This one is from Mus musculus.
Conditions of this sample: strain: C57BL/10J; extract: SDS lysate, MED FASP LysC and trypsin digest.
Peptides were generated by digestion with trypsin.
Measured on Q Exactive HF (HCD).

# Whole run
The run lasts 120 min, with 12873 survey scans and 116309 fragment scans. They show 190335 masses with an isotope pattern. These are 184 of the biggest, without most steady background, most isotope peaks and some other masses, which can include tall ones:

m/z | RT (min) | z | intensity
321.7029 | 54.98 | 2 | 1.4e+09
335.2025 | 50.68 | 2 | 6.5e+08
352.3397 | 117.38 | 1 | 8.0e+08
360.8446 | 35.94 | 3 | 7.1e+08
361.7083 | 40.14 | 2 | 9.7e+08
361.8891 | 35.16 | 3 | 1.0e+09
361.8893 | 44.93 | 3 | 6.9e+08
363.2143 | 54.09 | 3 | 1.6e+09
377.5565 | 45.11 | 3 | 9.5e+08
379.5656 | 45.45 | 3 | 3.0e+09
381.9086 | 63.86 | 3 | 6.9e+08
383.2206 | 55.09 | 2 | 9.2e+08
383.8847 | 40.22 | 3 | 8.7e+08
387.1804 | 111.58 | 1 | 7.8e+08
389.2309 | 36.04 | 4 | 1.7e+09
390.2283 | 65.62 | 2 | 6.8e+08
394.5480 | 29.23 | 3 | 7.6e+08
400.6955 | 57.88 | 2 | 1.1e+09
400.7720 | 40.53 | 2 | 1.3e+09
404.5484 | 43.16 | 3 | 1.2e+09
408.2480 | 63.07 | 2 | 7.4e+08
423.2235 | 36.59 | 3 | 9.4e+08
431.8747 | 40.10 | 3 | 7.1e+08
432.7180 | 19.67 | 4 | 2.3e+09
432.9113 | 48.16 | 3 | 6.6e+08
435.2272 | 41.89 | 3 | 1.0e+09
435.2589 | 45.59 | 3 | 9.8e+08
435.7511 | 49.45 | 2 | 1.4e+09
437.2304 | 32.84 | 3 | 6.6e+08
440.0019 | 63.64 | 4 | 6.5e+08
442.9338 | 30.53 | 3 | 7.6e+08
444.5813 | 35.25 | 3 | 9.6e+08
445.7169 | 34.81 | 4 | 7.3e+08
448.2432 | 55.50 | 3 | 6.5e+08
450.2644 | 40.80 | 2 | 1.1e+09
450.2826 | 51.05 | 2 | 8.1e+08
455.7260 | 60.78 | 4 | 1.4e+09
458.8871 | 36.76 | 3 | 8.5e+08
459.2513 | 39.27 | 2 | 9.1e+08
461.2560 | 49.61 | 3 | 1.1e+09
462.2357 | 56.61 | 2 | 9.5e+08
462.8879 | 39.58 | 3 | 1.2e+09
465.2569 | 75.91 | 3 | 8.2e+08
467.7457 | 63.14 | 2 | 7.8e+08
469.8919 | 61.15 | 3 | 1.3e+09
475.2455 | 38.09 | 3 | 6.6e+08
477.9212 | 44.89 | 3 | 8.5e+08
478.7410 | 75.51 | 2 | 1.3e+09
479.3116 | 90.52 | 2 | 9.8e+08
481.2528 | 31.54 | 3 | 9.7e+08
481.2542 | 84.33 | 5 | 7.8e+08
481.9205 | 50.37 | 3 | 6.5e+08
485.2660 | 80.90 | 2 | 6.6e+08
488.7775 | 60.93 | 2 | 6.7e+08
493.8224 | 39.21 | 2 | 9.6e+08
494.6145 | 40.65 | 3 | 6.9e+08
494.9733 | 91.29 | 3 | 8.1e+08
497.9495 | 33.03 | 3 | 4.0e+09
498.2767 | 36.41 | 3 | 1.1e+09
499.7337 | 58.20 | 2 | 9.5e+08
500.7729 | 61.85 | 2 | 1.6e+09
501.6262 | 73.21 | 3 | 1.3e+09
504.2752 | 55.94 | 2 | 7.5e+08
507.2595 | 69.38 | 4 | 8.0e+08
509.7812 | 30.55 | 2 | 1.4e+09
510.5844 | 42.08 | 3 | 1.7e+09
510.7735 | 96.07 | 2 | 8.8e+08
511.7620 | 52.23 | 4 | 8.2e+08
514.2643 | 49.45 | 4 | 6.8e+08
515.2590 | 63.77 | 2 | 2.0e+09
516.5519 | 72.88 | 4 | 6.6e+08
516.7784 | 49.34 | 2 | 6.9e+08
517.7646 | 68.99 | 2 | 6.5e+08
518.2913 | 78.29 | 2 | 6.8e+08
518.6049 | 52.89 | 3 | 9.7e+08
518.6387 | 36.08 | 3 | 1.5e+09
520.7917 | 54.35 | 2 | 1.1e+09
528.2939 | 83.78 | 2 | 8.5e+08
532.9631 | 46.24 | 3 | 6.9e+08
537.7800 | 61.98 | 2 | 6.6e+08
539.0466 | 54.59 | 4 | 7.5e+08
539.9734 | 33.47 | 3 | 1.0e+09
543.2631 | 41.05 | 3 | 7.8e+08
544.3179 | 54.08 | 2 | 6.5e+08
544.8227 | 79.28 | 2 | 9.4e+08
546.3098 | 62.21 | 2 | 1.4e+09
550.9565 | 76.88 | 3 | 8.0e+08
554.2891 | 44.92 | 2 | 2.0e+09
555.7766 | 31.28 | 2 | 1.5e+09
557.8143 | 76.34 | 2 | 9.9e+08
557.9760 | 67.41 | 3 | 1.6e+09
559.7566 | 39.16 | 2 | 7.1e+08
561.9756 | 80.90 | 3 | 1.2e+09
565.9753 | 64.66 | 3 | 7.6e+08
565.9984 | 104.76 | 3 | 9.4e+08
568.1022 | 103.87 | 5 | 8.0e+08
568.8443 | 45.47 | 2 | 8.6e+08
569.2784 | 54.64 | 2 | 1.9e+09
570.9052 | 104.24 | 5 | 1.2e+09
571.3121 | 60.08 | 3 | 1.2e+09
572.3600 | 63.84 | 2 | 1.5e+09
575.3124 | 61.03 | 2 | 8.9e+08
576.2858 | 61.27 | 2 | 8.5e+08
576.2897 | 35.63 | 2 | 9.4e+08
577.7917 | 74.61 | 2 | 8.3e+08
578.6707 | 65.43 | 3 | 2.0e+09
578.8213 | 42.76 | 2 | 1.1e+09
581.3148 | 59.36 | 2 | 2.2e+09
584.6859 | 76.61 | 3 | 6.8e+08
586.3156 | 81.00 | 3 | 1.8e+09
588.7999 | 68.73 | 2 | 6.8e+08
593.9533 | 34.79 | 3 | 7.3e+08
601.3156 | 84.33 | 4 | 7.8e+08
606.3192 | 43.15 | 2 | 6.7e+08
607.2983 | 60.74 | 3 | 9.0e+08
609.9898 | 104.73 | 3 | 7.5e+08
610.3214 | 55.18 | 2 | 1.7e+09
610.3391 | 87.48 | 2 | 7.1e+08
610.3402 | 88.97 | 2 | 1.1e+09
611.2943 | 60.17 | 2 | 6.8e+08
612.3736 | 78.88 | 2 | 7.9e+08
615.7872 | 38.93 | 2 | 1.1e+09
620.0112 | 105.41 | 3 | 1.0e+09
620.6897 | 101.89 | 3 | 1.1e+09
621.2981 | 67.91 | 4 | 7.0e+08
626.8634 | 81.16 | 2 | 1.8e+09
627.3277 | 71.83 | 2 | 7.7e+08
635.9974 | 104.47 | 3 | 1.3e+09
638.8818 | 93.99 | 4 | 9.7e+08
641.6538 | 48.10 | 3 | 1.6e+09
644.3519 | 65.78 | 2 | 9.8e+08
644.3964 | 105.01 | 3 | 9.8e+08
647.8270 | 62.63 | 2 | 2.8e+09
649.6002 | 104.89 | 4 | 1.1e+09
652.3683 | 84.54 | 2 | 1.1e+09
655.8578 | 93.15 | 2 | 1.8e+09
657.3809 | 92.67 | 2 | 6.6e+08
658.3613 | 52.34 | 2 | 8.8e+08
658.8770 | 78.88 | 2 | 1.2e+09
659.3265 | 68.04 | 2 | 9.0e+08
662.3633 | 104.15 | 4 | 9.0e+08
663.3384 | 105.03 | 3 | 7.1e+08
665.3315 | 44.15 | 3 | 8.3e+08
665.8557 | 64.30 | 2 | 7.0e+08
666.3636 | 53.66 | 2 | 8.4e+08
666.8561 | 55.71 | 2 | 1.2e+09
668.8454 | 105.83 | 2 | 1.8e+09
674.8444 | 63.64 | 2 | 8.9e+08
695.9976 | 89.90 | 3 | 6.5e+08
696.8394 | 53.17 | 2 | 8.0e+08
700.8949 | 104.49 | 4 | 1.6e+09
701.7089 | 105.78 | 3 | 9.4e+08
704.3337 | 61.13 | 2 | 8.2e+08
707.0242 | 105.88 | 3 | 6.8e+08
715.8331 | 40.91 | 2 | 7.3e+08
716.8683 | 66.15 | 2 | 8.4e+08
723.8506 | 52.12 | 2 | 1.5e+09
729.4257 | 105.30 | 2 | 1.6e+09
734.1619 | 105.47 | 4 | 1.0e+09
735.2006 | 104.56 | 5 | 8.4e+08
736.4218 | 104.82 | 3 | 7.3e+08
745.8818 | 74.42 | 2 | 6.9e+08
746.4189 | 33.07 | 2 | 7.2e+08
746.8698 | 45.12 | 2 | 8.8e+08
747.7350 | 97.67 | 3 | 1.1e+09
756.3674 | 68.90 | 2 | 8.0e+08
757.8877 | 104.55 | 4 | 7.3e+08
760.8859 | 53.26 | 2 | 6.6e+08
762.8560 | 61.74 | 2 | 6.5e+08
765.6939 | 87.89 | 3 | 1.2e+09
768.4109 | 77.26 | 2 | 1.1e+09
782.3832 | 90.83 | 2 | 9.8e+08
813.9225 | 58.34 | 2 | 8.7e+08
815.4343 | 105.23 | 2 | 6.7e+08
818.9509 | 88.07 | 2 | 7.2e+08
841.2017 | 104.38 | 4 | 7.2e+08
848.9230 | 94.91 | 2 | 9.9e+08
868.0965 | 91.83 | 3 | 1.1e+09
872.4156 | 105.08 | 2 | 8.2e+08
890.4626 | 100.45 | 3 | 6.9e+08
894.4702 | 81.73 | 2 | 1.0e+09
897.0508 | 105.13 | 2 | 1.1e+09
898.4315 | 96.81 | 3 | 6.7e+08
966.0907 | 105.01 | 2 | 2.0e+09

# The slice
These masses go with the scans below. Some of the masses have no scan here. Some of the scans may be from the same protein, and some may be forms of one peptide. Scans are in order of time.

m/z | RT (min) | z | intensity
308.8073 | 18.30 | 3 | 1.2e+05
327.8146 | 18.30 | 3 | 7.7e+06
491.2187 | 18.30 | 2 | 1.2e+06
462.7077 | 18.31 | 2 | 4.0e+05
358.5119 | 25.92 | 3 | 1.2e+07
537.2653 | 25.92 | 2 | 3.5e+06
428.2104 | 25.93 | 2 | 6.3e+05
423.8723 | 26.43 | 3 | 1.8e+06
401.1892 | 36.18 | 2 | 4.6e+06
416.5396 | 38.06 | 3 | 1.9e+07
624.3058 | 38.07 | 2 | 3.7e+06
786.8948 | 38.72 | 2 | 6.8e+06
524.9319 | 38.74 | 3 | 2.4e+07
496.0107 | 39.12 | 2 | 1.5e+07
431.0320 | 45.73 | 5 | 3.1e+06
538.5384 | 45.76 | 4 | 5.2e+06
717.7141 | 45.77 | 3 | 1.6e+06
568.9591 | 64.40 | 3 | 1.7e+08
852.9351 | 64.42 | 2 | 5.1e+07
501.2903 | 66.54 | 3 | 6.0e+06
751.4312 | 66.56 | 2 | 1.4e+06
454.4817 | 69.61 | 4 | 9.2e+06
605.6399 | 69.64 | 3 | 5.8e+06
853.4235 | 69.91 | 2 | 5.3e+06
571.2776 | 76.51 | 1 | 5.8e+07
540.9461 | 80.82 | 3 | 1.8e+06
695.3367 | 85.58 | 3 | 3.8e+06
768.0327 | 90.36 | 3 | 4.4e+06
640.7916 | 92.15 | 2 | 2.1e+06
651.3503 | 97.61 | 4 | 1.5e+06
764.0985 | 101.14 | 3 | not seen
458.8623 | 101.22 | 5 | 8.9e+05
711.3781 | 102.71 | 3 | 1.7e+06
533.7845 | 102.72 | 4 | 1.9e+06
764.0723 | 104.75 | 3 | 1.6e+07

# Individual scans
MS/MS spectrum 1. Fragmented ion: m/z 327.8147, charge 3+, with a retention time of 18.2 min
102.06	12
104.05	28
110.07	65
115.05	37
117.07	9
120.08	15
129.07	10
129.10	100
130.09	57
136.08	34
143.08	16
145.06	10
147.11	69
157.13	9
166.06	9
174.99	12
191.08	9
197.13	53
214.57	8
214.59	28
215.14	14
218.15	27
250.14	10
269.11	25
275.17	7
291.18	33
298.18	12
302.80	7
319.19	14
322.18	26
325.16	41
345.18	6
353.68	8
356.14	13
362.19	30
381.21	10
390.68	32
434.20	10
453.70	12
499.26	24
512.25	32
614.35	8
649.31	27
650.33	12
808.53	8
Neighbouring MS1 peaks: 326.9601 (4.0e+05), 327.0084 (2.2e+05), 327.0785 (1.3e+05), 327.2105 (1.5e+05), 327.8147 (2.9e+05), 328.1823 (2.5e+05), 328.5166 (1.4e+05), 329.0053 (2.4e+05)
Best candidate: GGSMHMYAK - confident
Labelled peaks: 104.05 is Imm-M, 110.07 is Imm-H, 115.05 is b2, 117.07 is GS-CO internal, 129.10 is y1-H2O, 130.09 is y1-NH3, 136.08 is Imm-Y, 145.06 is GS internal, 147.11 is y1, 218.15 is y2, 269.11 is MH internal, 325.16 is y5(2+), 356.14 is SMH internal, 381.21 is y3, 390.68 is y6(2+), 434.20 is y7(2+), 453.70 is y8-H2O(2+), 512.25 is y4, 649.31 is y5

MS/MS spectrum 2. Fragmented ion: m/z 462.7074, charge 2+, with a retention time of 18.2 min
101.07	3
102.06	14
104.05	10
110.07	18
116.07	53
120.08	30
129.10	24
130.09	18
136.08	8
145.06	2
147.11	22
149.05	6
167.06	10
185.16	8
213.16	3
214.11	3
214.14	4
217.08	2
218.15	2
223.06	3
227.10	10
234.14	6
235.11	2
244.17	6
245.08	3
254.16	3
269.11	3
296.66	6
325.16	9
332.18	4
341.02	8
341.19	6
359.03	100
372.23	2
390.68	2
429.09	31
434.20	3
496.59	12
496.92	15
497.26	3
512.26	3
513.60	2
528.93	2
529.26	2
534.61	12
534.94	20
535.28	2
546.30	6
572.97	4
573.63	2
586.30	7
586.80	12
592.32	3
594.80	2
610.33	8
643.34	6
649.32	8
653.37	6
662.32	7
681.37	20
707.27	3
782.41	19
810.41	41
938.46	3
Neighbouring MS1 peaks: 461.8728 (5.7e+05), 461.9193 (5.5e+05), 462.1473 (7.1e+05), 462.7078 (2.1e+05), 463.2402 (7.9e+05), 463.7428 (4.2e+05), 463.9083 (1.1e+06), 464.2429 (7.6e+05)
Compared with scan 1, the neutral mass is about 57.02 Da lighter. The two peak together, so the shorter may have broken off the longer in the ion source. Recurring here: that scan's y1, y2, y4, y5, y5(2+), y6(2+) and y7(2+).
Best candidate: GSMHMYAK - probable
Labelled peaks: 104.05 is Imm-M, 110.07 is Imm-H, 129.10 is y1-H2O, 130.09 is y1-NH3, 136.08 is Imm-Y, 145.06 is b2, 147.11 is y1, 218.15 is y2, 325.16 is y5(2+), 390.68 is y6(2+), 434.20 is y7(2+), 512.26 is y4, 649.32 is y5, 707.27 is b6

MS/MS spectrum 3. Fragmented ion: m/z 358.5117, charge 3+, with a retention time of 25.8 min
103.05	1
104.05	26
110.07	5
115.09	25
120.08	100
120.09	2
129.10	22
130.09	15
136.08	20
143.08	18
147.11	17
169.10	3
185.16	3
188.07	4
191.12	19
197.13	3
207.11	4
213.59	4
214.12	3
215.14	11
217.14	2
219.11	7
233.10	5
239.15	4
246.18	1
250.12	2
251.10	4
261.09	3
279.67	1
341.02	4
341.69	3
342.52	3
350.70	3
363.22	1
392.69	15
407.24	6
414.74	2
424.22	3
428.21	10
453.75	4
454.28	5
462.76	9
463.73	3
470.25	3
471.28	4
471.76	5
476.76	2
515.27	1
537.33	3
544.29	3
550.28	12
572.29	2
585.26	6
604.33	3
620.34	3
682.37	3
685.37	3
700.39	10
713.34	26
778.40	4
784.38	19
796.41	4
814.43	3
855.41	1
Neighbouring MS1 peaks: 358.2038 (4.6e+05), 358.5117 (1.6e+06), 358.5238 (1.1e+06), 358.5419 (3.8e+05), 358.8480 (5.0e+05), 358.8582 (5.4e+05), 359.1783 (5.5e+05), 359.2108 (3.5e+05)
Best candidate: FAAAYCRSGK - confident
Labelled peaks: 115.09 is AA-CO internal, 120.08 is Imm-F, 129.10 is y1-H2O, 130.09 is y1-NH3, 136.08 is Imm-Y, 143.08 is AA internal, 147.11 is y1, 191.12 is a2, 214.12 is AAA internal, 219.11 is b2, 392.69 is y7(2+), 428.21 is y8(2+), 463.73 is y9(2+), 550.28 is y5, 713.34 is y6, 784.38 is y7, 855.41 is y8

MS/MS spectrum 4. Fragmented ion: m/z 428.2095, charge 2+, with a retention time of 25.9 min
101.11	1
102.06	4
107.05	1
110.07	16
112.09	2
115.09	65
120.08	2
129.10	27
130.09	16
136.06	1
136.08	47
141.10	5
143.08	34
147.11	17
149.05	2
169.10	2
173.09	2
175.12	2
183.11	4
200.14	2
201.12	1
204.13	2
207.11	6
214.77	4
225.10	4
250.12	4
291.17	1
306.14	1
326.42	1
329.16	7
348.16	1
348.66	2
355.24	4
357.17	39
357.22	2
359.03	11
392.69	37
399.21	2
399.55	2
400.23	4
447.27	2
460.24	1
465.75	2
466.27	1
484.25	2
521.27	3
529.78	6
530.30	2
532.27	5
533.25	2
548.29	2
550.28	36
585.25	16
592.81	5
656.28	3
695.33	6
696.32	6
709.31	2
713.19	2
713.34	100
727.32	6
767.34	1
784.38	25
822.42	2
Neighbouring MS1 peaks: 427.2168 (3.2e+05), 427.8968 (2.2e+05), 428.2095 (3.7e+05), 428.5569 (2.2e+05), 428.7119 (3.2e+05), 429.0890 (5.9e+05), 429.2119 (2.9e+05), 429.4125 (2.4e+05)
Compared with scan 3, this peptide measures about 218.11 Da lighter. The two peak together, so the shorter may have broken off the longer in the ion source. Shared peaks include that scan's y1, y5, y6, y7 and y7(2+).
Best candidate: AAYCRSGK - confident
Labelled peaks: 101.11 is Imm-K, 112.09 is Imm-R-NH3, 115.09 is a2, 129.10 is y1-H2O, 130.09 is y1-NH3, 136.08 is Imm-Y, 143.08 is b2, 147.11 is y1, 204.13 is y2, 291.17 is y3, 306.14 is b3, 348.16 is y6-H2O(2+), 348.66 is y6-NH3(2+), 357.17 is y6(2+), 392.69 is y7(2+), 447.27 is y4, 532.27 is y5-H2O, 533.25 is y5-NH3, 550.28 is y5, 695.33 is y6-H2O, 696.32 is y6-NH3, 709.31 is b7, 713.34 is y6, 784.38 is y7

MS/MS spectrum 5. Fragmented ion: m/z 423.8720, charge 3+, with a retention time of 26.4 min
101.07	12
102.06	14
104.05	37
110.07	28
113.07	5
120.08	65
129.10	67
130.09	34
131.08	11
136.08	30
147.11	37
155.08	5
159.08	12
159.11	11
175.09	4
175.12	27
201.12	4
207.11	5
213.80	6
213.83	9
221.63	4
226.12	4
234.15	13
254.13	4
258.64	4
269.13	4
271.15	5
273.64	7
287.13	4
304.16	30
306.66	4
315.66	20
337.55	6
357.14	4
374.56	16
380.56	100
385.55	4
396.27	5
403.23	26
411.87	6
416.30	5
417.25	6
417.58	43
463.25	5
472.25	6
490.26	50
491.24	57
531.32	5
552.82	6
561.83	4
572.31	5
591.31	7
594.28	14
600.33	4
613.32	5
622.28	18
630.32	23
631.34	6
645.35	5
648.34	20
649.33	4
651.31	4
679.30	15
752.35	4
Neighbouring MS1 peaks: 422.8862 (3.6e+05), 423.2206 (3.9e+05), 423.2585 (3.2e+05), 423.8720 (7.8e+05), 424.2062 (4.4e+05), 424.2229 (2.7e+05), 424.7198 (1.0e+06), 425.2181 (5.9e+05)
Best candidate: NRYGMGTSVER - confident
Labelled peaks: 102.06 is Imm-E, 104.05 is Imm-M, 136.08 is Imm-Y, 175.12 is y1, 254.13 is b2-NH3, 271.15 is b2, 287.13 is y2-NH3, 304.16 is y2, 315.66 is y6-H2O(2+), 403.23 is y3, 463.25 is a4, 472.25 is y4-H2O, 490.26 is y4, 491.24 is b4, 591.31 is y5, 594.28 is a5, 622.28 is b5, 630.32 is y6-H2O, 648.34 is y6, 679.30 is b6

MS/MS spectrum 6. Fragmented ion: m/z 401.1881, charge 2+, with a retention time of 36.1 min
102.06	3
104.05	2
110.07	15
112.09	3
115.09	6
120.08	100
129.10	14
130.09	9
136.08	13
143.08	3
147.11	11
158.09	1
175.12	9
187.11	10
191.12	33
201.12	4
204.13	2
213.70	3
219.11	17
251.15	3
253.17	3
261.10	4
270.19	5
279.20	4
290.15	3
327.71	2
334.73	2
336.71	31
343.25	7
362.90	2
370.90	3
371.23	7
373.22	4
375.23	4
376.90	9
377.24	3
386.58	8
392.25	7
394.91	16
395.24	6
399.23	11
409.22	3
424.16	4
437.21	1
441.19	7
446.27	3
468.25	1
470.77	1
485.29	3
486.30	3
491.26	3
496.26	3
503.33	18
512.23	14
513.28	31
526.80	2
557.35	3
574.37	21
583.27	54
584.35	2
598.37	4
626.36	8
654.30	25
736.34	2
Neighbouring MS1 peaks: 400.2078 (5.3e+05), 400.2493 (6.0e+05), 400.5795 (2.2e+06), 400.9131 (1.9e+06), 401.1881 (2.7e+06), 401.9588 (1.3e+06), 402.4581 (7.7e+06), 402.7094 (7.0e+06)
Relative to scan 3, this peptide measures about 272.15 Da lighter. Recurring here: scan 3's b2. Shifted by that mass: that scan's y6 to 441.19 (y3 here), y7 to 512.23 (y4 here), y8 to 583.27 (y5 here).
Best candidate: FAAAYCR - probable
Labelled peaks: 112.09 is Imm-R-NH3, 115.09 is AA-CO internal, 120.08 is Imm-F, 136.08 is Imm-Y, 143.08 is AA internal, 158.09 is y1-NH3, 175.12 is y1, 191.12 is a2, 219.11 is b2, 261.10 is y2-NH3, 290.15 is b3, 424.16 is y3-NH3, 441.19 is y3, 512.23 is y4, 583.27 is y5, 654.30 is y6

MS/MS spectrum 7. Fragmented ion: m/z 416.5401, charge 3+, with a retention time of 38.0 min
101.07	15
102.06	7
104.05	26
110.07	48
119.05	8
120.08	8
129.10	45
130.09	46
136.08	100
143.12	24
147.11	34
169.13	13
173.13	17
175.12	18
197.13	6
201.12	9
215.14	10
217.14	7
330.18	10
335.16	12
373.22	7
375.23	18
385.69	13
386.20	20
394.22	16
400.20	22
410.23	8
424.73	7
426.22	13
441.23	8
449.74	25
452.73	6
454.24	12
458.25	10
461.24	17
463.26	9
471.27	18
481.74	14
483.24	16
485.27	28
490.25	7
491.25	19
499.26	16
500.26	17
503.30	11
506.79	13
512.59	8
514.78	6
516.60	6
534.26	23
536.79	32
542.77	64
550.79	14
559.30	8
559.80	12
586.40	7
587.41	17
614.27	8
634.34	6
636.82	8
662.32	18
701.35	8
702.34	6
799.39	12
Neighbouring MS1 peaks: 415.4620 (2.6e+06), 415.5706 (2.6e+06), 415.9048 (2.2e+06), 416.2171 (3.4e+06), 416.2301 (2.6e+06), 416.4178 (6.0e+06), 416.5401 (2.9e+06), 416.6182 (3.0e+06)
Best candidate: YYRMMQTVR - confident
Labelled peaks: 101.07 is Imm-Q, 104.05 is Imm-M, 136.08 is Imm-Y, 175.12 is y1, 375.23 is y3, 452.73 is y7-NH3(2+), 461.24 is y7(2+), 483.24 is b3, 503.30 is y4, 534.26 is y8-NH3(2+), 542.77 is y8(2+), 614.27 is b4, 634.34 is y5

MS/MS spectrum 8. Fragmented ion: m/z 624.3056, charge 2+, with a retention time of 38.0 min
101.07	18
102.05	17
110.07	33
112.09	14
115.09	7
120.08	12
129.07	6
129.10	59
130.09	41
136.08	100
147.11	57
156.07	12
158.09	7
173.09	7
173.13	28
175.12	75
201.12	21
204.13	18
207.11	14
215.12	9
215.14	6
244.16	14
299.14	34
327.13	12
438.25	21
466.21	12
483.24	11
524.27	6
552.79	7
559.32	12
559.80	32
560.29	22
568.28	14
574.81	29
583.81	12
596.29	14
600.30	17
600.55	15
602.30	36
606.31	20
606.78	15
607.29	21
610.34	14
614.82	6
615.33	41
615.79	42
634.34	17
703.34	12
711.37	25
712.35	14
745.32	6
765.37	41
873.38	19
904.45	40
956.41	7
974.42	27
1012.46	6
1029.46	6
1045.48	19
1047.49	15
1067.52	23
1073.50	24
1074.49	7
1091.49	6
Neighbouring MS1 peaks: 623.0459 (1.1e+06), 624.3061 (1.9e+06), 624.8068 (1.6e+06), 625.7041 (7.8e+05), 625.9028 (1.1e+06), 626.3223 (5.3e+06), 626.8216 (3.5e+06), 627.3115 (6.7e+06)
The same neutral mass as scan 7, at another charge and at about the same time. Recurring here: scan 7's b3, y1 and y5.
Best candidate: YYRMMQTVR - confident
Labelled peaks: 101.07 is Imm-Q, 112.09 is Imm-R-NH3, 136.08 is Imm-Y, 158.09 is y1-NH3, 175.12 is y1, 299.14 is a2, 327.13 is b2, 466.21 is b3-NH3, 483.24 is b3, 615.79 is prec-NH3(2+), 634.34 is y5, 745.32 is b5, 765.37 is y6, 873.38 is b6, 904.45 is y7-NH3, 956.41 is b7-H2O, 974.42 is b7, 1067.52 is y8-NH3, 1073.50 is b8

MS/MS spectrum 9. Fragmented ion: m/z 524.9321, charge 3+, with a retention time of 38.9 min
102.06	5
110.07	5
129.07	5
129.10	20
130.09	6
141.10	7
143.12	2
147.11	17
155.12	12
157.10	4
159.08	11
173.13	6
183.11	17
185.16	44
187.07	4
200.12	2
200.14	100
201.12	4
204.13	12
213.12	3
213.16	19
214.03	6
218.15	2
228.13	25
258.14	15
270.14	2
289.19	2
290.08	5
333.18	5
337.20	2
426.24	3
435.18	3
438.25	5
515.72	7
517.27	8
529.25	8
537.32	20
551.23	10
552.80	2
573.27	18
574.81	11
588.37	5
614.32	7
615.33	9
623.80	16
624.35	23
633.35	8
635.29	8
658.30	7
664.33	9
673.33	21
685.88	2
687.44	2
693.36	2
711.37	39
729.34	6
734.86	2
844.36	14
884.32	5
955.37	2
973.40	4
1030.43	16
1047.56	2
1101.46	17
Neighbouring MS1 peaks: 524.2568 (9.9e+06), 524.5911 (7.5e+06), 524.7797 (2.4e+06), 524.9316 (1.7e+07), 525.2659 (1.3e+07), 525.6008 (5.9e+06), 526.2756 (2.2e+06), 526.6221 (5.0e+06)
Best candidate: VLTGVAGEDAECHAAK as its M+2 isotope - probable
Labelled peaks: 102.06 is Imm-E, 110.07 is Imm-H, 129.10 is y1-H2O, 130.09 is y1-NH3, 147.11 is y1, 185.16 is a2, 200.14 is y2-H2O, 201.12 is y2-NH3, 213.16 is b2, 218.15 is y2, 228.13 is GVA internal, 258.14 is TGV internal, 289.19 is y3, 426.24 is y4, 515.72 is y10(2+), 529.25 is y5, 551.23 is y11(2+), 658.30 is y6, 729.34 is y7, 844.36 is y8, 973.40 is y9, 1030.43 is y10, 1101.46 is y11

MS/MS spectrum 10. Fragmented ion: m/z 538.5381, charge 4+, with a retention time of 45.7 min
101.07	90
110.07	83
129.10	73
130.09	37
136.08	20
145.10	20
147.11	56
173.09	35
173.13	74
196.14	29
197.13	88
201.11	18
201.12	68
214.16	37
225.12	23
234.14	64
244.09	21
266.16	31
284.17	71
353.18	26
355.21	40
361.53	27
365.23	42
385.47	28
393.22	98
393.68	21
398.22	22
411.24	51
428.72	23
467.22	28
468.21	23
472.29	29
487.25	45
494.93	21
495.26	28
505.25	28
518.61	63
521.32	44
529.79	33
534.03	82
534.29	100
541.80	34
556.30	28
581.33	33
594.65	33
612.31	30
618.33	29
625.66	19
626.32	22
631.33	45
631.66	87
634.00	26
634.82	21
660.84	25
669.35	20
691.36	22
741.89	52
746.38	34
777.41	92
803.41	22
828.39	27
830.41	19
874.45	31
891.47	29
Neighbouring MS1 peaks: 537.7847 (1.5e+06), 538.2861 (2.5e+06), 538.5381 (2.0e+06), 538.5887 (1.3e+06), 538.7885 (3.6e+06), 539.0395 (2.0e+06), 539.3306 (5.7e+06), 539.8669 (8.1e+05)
Best candidate: QLQDIATLADQRRAAHESK - confident
Labelled peaks: 101.07 is a1, 110.07 is Imm-H, 129.10 is y1-H2O, 130.09 is y1-NH3, 147.11 is y1, 173.09 is y3-H2O(2+), 214.16 is a2, 225.12 is b2-NH3, 234.14 is y2, 244.09 is QD internal, 353.18 is b3-NH3, 361.53 is y9(3+), 467.22 is b4-H2O, 468.21 is b4-NH3, 494.93 is y13(3+), 518.61 is y14(3+), 534.03 is prec-H2O(4+), 534.29 is prec-NH3(4+), 541.80 is y9(2+), 556.30 is y15(3+), 594.65 is y16(3+), 626.32 is y11-NH3(2+), 634.82 is y11(2+), 691.36 is y12(2+), 741.89 is y13(2+), 777.41 is y14(2+), 891.47 is y16(2+)

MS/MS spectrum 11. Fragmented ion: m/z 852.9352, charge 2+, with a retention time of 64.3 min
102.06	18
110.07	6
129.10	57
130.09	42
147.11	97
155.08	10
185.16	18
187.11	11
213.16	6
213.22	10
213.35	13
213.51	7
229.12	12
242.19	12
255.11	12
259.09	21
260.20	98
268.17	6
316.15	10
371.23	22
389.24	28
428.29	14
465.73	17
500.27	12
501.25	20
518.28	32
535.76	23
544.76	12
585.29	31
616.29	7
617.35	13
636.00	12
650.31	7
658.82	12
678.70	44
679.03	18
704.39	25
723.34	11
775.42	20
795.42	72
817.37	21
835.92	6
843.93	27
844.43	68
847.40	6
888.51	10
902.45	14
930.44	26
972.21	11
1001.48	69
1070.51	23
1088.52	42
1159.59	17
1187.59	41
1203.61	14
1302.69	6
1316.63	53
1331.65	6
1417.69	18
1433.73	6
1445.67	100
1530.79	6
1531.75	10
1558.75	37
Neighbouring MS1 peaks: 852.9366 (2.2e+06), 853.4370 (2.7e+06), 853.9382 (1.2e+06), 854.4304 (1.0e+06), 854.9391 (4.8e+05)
Best candidate: DRMVNSNLASVEELK - confident
Labelled peaks: 102.06 is Imm-E, 129.10 is y1-H2O, 130.09 is y1-NH3, 147.11 is y1, 187.11 is SV internal, 229.12 is VE internal, 242.19 is y2-H2O, 255.11 is b2-NH3, 259.09 is EE internal, 260.20 is y2, 316.15 is SVE internal, 371.23 is y3-H2O, 389.24 is y3, 465.73 is b8(2+), 500.27 is y4-H2O, 501.25 is b9(2+), 518.28 is y4, 535.76 is b10-H2O(2+), 544.76 is b10(2+), 585.29 is b11-H2O(2+), 616.29 is b5, 617.35 is y5, 650.31 is b12-NH3(2+), 658.82 is b12(2+), 704.39 is y6, 723.34 is b13(2+), 775.42 is y7, 795.42 is y14(2+), 817.37 is b7, 843.93 is prec-H2O(2+), 844.43 is prec-NH3(2+), 888.51 is y8, 902.45 is a8, 930.44 is b8, 1001.48 is b9, 1070.51 is b10-H2O, 1088.52 is b10, 1159.59 is a11, 1187.59 is b11, 1203.61 is y11, 1302.69 is y12, 1316.63 is b12, 1433.73 is y13, 1445.67 is b13, 1558.75 is b14

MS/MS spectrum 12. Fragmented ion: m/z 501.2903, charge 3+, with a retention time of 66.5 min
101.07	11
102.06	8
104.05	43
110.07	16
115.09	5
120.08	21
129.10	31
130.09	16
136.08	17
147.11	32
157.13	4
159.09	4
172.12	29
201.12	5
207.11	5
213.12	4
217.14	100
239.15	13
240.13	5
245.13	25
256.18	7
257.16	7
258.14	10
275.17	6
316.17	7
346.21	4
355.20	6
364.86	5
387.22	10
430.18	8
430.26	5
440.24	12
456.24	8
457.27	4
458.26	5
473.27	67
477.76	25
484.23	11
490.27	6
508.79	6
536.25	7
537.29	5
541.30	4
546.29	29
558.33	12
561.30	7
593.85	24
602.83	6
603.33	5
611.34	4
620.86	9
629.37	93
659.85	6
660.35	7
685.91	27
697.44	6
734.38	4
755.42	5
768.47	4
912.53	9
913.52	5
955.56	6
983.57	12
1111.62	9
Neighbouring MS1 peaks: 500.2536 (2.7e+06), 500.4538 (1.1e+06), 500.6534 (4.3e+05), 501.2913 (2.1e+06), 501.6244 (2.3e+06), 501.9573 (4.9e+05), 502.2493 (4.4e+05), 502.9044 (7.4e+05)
Best candidate: MLAAVSRVLAGSAQK - confident
Labelled peaks: 101.07 is Imm-Q, 104.05 is Imm-M, 129.10 is y1-H2O, 130.09 is y1-NH3, 147.11 is y1, 217.14 is a2, 245.13 is b2, 256.18 is RV internal, 257.16 is y2-H2O, 258.14 is y2-NH3, 275.17 is y2, 316.17 is b3, 346.21 is y3, 490.27 is y5, 508.79 is y10(2+), 558.33 is y11(2+), 561.30 is y6, 593.85 is y12(2+), 620.86 is y13-NH3(2+), 629.37 is y13(2+), 685.91 is y14(2+), 912.53 is y9-NH3

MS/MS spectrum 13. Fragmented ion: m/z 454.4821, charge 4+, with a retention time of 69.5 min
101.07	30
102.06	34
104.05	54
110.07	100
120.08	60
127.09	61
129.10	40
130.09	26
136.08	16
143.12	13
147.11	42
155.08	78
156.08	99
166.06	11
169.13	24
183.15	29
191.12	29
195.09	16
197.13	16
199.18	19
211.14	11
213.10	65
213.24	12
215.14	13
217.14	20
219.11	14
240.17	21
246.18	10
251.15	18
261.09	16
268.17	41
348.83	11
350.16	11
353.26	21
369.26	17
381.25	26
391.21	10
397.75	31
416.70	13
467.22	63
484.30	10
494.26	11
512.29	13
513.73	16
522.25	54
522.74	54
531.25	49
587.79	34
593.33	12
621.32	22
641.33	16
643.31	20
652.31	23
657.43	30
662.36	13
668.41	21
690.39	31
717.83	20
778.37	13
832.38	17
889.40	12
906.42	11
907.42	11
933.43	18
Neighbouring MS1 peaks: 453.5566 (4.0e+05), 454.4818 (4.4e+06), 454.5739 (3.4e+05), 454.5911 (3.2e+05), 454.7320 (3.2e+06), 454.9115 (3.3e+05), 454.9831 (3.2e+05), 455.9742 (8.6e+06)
Best candidate: GPILMELQTYRYHGH - confident
Labelled peaks: 101.07 is Imm-Q, 102.06 is Imm-E, 104.05 is Imm-M, 110.07 is Imm-H, 127.09 is a2, 136.08 is Imm-Y, 155.08 is b2, 156.08 is y1, 183.15 is PI-CO internal, 195.09 is y2-H2O, 211.14 is PI internal, 213.10 is y2, 240.17 is a3, 261.09 is ME internal, 268.17 is b3, 350.16 is y3, 353.26 is a4, 381.25 is b4, 416.70 is y6(2+), 467.22 is y7(2+), 484.30 is a5, 512.29 is b5, 522.25 is y8-H2O(2+), 522.74 is y8-NH3(2+), 531.25 is y8(2+), 587.79 is y9(2+), 641.33 is b6, 643.31 is y10-H2O(2+), 652.31 is y10(2+), 717.83 is y11(2+), 832.38 is y6, 933.43 is y7

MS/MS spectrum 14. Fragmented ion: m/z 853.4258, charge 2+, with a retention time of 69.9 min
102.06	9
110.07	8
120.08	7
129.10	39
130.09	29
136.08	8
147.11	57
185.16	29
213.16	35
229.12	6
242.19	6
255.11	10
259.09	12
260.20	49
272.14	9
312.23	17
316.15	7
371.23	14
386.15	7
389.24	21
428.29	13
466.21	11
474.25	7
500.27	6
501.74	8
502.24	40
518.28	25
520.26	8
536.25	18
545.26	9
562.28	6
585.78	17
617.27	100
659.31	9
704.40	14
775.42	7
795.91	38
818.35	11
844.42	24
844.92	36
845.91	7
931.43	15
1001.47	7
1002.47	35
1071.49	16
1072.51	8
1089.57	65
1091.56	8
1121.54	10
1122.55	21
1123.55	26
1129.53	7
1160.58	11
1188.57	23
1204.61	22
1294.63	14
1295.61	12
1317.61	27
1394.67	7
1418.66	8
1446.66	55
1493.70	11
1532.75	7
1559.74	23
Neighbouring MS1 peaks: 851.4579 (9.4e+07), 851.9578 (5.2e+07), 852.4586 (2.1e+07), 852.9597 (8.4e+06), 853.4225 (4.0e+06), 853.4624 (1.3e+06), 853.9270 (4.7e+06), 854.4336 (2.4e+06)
Relative to scan 11, the neutral mass is about 0.98 Da heavier. Shared peaks include scan 11's y1, y2, y3, y4 and y7. Moved by the same mass, divided by the ion's charge: that scan's b5 to 617.27, b7 to 818.35, b8 to 931.43, b8(2+) to 466.21, b9 to 1002.47.
Best candidate: DRMVN[Deamidated]SNLASVEELK - confident
Labelled peaks: 102.06 is Imm-E, 129.10 is y1-H2O, 130.09 is y1-NH3, 147.11 is y1, 229.12 is VE internal, 242.19 is y2-H2O, 255.11 is b2-NH3, 259.09 is EE internal, 260.20 is y2, 272.14 is b2, 316.15 is SVE internal, 371.23 is y3-H2O, 386.15 is b3-NH3, 389.24 is y3, 466.21 is b8(2+), 474.25 is a4, 500.27 is y4-H2O, 501.74 is b9(2+), 502.24 is b4, 518.28 is y4, 536.25 is b10-H2O(2+), 545.26 is b10(2+), 585.78 is b11-H2O(2+), 617.27 is b5, 659.31 is b12(2+), 775.42 is y7, 795.91 is y14(2+), 818.35 is b7, 844.42 is prec-H2O(2+), 844.92 is prec-NH3(2+), 931.43 is b8, 1002.47 is b9, 1071.49 is b10-H2O, 1089.57 is y10, 1160.58 is a11, 1188.57 is b11, 1204.61 is y11, 1317.61 is b12, 1418.66 is a13, 1446.66 is b13, 1559.74 is b14

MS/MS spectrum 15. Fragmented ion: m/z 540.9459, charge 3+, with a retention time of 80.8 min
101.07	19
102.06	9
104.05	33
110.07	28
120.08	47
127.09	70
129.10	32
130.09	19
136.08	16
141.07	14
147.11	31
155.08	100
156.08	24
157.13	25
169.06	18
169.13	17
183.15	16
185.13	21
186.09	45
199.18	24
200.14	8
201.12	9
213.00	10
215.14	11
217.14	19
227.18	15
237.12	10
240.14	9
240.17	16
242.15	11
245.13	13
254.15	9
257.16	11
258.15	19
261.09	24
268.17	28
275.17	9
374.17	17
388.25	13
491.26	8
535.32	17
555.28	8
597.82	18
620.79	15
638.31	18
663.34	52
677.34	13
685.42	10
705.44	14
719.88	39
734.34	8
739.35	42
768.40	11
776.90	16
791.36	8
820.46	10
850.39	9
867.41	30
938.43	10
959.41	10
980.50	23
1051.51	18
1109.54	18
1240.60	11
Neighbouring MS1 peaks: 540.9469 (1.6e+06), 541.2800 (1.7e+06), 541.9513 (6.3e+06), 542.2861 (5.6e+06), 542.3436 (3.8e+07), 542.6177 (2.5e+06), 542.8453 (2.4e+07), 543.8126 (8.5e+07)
Relative to scan 13, this peptide measures about 194.08 Da lighter. Shared peaks include that scan's b2, b3 and y1. Shifted by that mass, divided by the ion's charge: that scan's y6 to 638.31 (y4 here), y7 to 739.35 (y5 here), y10(2+) to 555.28 (y8(2+) here), y11(2+) to 620.79 (y9(2+) here).
Best candidate: GPILMELQTYRYH - confident
Labelled peaks: 101.07 is Imm-Q, 102.06 is Imm-E, 104.05 is Imm-M, 110.07 is Imm-H, 127.09 is a2, 136.08 is Imm-Y, 155.08 is b2, 156.08 is y1, 240.17 is a3, 268.17 is b3, 374.17 is LME internal, 555.28 is y8(2+), 620.79 is y9(2+), 638.31 is y4, 677.34 is y10(2+), 739.35 is y5, 850.39 is y6-NH3, 867.41 is y6, 980.50 is y7, 1109.54 is y8, 1240.60 is y9

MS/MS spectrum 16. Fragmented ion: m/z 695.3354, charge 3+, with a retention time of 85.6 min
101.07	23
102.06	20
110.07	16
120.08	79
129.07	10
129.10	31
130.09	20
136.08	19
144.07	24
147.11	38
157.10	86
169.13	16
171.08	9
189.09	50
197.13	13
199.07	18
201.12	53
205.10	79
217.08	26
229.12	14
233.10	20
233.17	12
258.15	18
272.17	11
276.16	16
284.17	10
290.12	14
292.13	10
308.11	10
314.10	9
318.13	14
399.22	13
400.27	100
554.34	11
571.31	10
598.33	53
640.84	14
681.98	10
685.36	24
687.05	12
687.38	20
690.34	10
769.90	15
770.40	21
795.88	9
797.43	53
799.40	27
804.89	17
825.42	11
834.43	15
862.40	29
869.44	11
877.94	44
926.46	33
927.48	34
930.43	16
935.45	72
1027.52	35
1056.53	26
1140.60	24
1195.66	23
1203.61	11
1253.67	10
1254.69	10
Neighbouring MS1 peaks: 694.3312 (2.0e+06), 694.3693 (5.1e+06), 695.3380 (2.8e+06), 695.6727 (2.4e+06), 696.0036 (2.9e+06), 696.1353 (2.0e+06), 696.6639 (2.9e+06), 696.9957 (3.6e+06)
Best candidate: TMGFCYQILTEPNADPRK - confident
Labelled peaks: 101.07 is Imm-Q, 102.06 is Imm-E, 120.08 is Imm-F, 129.10 is y1-H2O, 130.09 is y1-NH3, 136.08 is Imm-Y, 147.11 is y1, 205.10 is a2, 233.10 is b2, 290.12 is b3, 308.11 is GFC internal, 399.22 is y7(2+), 400.27 is y3, 797.43 is y7, 926.46 is y8, 1027.52 is y9, 1140.60 is y10, 1253.67 is y11

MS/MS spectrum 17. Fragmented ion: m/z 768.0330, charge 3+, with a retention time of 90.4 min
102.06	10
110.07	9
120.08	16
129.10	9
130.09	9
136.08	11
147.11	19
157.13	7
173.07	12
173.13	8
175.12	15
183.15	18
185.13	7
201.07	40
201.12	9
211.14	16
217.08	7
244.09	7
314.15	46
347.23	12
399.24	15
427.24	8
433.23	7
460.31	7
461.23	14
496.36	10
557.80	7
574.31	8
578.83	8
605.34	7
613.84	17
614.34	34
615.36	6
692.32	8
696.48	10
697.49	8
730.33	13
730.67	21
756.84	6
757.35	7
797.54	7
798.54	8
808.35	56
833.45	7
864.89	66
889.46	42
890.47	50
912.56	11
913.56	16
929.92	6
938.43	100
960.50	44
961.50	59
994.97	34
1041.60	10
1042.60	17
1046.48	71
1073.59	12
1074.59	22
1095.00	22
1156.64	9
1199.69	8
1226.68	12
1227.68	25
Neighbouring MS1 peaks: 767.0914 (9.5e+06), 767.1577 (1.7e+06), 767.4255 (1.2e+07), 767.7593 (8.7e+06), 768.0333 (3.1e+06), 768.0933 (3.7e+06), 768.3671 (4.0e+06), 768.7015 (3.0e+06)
Best candidate: LPCIFICENNRYGMGTSVER - probable
Labelled peaks: 102.06 is Imm-E, 120.08 is Imm-F, 136.08 is Imm-Y, 173.07 is PC-CO internal, 175.12 is y1, 183.15 is a2, 201.07 is PC internal, 211.14 is b2, 244.09 is EN internal, 314.15 is b3, 399.24 is a4, 427.24 is b4, 574.31 is b5, 692.32 is y12(2+), 756.84 is y13(2+), 757.35 is y13(2+) iso1, 808.35 is y14(2+), 864.89 is y15(2+), 929.92 is y16-NH3(2+), 938.43 is y16(2+), 994.97 is y17(2+), 1046.48 is y18(2+), 1095.00 is y19(2+)
Likely interfering peptide: IRLISLTDENALAGNEELTVK [z=3] - 147.11 is y1, 347.23 is y3, 460.31 is y4, 496.36 is b4, 696.48 is b6, 889.46 is y8, 912.56 is b8, 960.50 is y9, 1041.60 is b9, 1073.59 is y10, 1226.68 is b11

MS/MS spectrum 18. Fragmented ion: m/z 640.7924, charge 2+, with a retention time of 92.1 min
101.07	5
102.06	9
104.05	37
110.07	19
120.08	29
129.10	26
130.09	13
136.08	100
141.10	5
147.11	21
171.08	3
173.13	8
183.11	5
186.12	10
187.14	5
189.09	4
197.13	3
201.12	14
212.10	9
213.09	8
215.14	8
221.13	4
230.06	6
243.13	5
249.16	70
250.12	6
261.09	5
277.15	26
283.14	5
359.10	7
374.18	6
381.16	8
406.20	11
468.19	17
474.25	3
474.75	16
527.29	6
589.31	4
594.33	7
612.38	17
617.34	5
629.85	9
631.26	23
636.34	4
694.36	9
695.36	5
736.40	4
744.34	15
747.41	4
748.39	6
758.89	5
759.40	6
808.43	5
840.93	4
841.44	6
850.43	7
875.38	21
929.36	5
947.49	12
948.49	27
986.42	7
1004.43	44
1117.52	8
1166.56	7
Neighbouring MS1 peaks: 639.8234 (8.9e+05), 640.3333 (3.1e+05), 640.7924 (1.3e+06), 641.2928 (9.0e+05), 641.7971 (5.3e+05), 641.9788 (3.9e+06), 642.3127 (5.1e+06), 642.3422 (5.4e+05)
Best candidate: YLEMIYSMCK - confident
Labelled peaks: 102.06 is Imm-E, 104.05 is Imm-M, 129.10 is y1-H2O, 130.09 is y1-NH3, 136.08 is Imm-Y, 147.11 is y1, 215.14 is LE-CO internal, 243.13 is LE internal, 249.16 is a2, 250.12 is y2, 261.09 is EM internal, 277.15 is b2, 374.18 is LEM internal, 381.16 is y3, 406.20 is b3, 468.19 is y4, 631.26 is y5, 744.34 is y6, 875.38 is y7, 986.42 is y8-H2O, 1004.43 is y8, 1117.52 is y9

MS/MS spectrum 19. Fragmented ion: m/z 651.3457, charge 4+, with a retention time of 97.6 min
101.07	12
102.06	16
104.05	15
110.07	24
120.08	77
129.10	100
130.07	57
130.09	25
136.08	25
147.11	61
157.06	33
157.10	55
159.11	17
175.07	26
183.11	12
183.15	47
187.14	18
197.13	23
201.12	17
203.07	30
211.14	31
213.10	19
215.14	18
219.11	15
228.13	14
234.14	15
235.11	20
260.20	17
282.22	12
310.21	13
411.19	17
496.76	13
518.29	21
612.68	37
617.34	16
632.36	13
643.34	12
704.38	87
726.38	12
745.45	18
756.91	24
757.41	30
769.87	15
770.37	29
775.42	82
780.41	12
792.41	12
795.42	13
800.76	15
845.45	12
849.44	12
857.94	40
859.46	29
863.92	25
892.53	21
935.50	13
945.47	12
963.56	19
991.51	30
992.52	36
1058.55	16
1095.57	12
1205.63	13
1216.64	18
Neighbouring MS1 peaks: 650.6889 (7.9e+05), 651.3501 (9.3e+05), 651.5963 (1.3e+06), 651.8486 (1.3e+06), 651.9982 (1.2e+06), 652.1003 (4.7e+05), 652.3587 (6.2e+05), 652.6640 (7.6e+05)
Compared with scan 11, the neutral mass is about 897.50 Da heavier. Shared peaks include scan 11's y1, y2, y4, y5, y6, y7 and y14(2+).
Best candidate: SDPIMLLKDRMVNSNLASVEELK - confident
Labelled peaks: 102.06 is Imm-E, 104.05 is Imm-M, 129.10 is y1-H2O, 130.09 is y1-NH3, 147.11 is y1, 175.07 is a2, 203.07 is b2, 260.20 is y2, 518.29 is y4, 617.34 is y5, 643.34 is y12-NH3(2+), 704.38 is y6, 757.41 is b13(2+), 775.42 is y7, 792.41 is b14-NH3(2+), 795.42 is y14(2+), 800.76 is y21(3+), 857.94 is b15(2+), 1095.57 is y19(2+)

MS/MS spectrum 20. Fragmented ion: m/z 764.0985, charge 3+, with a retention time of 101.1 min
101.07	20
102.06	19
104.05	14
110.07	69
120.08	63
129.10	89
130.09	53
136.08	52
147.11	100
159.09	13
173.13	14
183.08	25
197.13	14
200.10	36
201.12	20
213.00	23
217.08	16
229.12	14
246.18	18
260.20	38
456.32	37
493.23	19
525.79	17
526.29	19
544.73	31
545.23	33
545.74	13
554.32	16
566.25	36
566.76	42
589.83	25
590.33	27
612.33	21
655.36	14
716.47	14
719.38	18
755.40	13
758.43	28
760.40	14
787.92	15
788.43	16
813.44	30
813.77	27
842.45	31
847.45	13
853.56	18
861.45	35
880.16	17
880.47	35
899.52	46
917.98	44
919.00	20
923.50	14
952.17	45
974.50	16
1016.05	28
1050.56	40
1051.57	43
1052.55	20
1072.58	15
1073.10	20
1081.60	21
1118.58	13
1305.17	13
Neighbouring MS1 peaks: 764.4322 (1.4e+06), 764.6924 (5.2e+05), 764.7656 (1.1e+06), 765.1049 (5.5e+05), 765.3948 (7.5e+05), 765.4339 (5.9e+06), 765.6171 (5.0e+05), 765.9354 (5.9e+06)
Best candidate: KPEERSPLVAAMQHFLPVLK - confident
Labelled peaks: 101.07 is Imm-Q, 102.06 is Imm-E, 104.05 is Imm-M, 110.07 is Imm-H, 120.08 is Imm-F, 129.10 is y1-H2O, 130.09 is y1-NH3, 147.11 is y1, 260.20 is y2, 456.32 is y4, 554.32 is b10(2+), 589.83 is b11(2+), 590.33 is b11(2+) iso1, 655.36 is b12(2+), 716.47 is y6, 719.38 is b13(2+), 758.43 is prec-NH3(3+), 787.92 is b14(2+), 861.45 is b15(2+), 917.98 is b16(2+), 1016.05 is b18(2+), 1072.58 is b19(2+), 1073.10 is y19-NH3(2+), 1081.60 is y19(2+)

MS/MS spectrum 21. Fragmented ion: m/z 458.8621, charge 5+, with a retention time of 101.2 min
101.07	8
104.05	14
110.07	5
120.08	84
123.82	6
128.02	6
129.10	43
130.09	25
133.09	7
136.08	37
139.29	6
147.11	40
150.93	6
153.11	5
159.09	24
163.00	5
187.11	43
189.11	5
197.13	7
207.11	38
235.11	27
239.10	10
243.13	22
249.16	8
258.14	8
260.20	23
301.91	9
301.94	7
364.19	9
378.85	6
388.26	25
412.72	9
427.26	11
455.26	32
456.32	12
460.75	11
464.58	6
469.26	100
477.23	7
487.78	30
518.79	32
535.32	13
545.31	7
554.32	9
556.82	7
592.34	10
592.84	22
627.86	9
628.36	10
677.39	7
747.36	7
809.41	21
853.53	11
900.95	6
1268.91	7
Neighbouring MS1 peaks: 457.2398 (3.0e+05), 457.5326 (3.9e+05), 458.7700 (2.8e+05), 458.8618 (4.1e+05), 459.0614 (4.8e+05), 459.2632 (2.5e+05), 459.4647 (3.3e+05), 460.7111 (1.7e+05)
The same neutral mass as scan 20, at another charge and at about the same time. Shared peaks include scan 20's b10(2+), y1, y2 and y4.
Best candidate: KPEERSPLVAAMQHFLPVLK - confident
Labelled peaks: 101.07 is Imm-Q, 104.05 is Imm-M, 110.07 is Imm-H, 120.08 is Imm-F, 129.10 is y1-H2O, 130.09 is y1-NH3, 147.11 is y1, 197.13 is PV internal, 243.13 is b6(3+), 260.20 is y2, 364.19 is b6(2+), 412.72 is b7(2+), 427.26 is y7(2+), 455.26 is prec-H2O(5+), 456.32 is y4, 460.75 is b8-NH3(2+), 469.26 is b8(2+), 518.79 is b9(2+), 545.31 is b10-H2O(2+), 554.32 is b10(2+), 556.82 is y9(2+), 592.34 is y10(2+), 627.86 is y11(2+), 628.36 is y11(2+) iso1, 677.39 is y12(2+), 853.53 is y7

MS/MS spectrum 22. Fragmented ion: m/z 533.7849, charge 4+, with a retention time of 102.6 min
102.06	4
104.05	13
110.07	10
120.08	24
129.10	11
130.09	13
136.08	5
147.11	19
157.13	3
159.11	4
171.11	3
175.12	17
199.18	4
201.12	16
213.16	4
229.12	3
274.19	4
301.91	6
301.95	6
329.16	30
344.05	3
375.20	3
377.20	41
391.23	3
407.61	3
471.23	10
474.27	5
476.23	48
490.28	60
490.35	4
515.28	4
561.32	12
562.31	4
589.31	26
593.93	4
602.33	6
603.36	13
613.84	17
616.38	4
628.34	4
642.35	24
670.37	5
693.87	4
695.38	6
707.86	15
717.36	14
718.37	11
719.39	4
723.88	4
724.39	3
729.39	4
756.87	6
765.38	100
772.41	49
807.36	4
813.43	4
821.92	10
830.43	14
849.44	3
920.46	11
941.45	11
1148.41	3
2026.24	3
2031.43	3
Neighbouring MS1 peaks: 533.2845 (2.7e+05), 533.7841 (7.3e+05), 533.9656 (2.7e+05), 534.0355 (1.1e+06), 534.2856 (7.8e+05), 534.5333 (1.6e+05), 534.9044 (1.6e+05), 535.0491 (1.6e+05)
Best candidate: RGDFIPGLRVDGMDILCVR - confident
Labelled peaks: 104.05 is Imm-M, 120.08 is Imm-F, 171.11 is GL internal, 175.12 is y1, 201.12 is DI-CO internal, 229.12 is DI internal, 274.19 is y2, 329.16 is b3, 377.20 is y3, 476.23 is b4, 490.28 is y4, 515.28 is y14(3+), 561.32 is a5, 589.31 is b5, 603.36 is y5, 613.84 is b11(2+), 642.35 is b12(2+), 695.38 is y12(2+), 707.86 is b13(2+), 723.88 is y13(2+), 756.87 is b14-NH3(2+), 765.38 is b14(2+), 772.41 is y14(2+), 821.92 is b15(2+), 849.44 is y7

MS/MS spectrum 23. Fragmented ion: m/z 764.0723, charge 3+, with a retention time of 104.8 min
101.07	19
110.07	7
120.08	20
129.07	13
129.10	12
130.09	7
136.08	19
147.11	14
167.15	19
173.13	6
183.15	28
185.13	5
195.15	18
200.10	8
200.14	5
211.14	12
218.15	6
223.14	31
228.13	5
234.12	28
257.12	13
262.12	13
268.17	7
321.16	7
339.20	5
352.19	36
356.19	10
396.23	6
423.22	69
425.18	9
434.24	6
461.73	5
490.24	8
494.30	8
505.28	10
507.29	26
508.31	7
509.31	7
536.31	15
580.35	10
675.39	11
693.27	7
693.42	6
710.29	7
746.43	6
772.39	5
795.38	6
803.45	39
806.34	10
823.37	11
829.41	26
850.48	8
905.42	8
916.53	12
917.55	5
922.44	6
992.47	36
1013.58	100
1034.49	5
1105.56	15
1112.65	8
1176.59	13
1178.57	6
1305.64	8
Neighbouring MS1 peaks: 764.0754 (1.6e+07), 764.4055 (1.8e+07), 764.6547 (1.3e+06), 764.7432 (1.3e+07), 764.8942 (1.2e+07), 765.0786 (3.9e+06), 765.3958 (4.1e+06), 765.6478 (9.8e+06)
Best candidate: NFYGGNGIVGAQVPLGAGIALACK - confident
Labelled peaks: 101.07 is Imm-Q, 120.08 is Imm-F, 129.07 is GA internal, 129.10 is y1-H2O, 130.09 is y1-NH3, 136.08 is Imm-Y, 147.11 is y1, 183.15 is PL-CO internal, 185.13 is IA internal, 200.10 is AQ internal, 200.14 is QV-CO internal, 211.14 is PL internal, 228.13 is QV internal, 234.12 is a2, 257.12 is GAQ internal, 262.12 is b2, 268.17 is PLG internal, 321.16 is y3, 339.20 is PLGA internal, 356.19 is VGAQ internal, 396.23 is AQVP internal, 425.18 is b3, 434.24 is y4, 505.28 is y5, 507.29 is y11(2+), 675.39 is y7, 710.29 is b7, 746.43 is y8, 795.38 is a8, 803.45 is y9, 806.34 is b8-NH3, 823.37 is b8, 905.42 is b9-NH3, 916.53 is y10, 922.44 is b9, 1013.58 is y11, 1112.65 is y12, 1178.57 is b12

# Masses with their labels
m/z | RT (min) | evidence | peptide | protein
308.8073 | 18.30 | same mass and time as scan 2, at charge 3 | GSMHMYAK | Pdha1
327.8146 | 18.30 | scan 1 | GGSMHMYAK | Pdha1
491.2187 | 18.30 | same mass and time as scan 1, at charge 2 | GGSMHMYAK | Pdha1
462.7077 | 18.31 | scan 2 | GSMHMYAK | Pdha1
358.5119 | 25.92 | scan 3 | FAAAYCRSGK | Pdha1
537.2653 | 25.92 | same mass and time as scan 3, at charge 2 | FAAAYCRSGK | Pdha1
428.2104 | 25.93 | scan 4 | AAYCRSGK | Pdha1
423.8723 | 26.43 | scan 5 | NRYGMGTSVER | Pdha1
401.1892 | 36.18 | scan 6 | FAAAYCR | Pdha1
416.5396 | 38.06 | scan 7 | YYRMMQTVR | Pdha1
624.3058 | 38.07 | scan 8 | YYRMMQTVR | Pdha1
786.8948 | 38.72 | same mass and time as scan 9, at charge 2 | VLTGVAGEDAECHAAK as its M+2 isotope | Ipo7
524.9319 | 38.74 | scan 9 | VLTGVAGEDAECHAAK as its M+2 isotope | Ipo7
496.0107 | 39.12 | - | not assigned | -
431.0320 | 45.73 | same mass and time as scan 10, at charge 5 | QLQDIATLADQRRAAHESK | Ipo7
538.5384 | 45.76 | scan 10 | QLQDIATLADQRRAAHESK | Ipo7
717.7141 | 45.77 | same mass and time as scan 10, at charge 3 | QLQDIATLADQRRAAHESK | Ipo7
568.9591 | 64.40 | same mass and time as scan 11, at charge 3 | DRMVNSNLASVEELK | Pdha1
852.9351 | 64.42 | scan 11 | DRMVNSNLASVEELK | Pdha1
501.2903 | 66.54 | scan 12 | MLAAVSRVLAGSAQK | Pdha1
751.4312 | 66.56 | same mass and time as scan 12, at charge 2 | MLAAVSRVLAGSAQK | Pdha1
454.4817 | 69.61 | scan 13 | GPILMELQTYRYHGH | Pdha1
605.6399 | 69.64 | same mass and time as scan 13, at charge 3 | GPILMELQTYRYHGH | Pdha1
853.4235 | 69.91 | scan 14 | DRMVN[Deamidated]SNLASVEELK | Pdha1
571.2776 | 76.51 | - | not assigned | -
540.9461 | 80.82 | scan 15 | GPILMELQTYRYH | Pdha1
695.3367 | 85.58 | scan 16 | TMGFCYQILTEPNADPRK | Ipo7
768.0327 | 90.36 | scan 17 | LPCIFICENNRYGMGTSVER | Pdha1
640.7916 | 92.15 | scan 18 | YLEMIYSMCK | Ipo7
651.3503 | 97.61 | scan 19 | SDPIMLLKDRMVNSNLASVEELK | Pdha1
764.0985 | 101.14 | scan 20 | KPEERSPLVAAMQHFLPVLK | Ipo7
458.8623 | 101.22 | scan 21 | KPEERSPLVAAMQHFLPVLK | Ipo7
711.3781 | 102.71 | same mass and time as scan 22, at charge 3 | RGDFIPGLRVDGMDILCVR | Pdha1
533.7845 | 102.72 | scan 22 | RGDFIPGLRVDGMDILCVR | Pdha1
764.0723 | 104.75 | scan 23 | NFYGGNGIVGAQVPLGAGIALACK | Pdha1

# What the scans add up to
- Scans 1, 2, 3, 4, 5, 6, 7, 8, 11, 12, 13, 14, 15, 17, 19, 22 and 23: 15 peptides of Pyruvate dehydrogenase E1 component subunit alpha, somatic form, mitochondrial (Pdha1, P35486). These scans cover residues 4-18, 64-72, 150-182, 216-235, 245-263, 268-292 and 314-336 of its 390 residues.
- Scans 9, 10, 16, 18, 20 and 21: 5 peptides of Importin-7 (Ipo7, Q9EPL8). These scans cover residues 163-182, 411-428, 714-723, 725-740 and 991-1009 of its 1038 residues.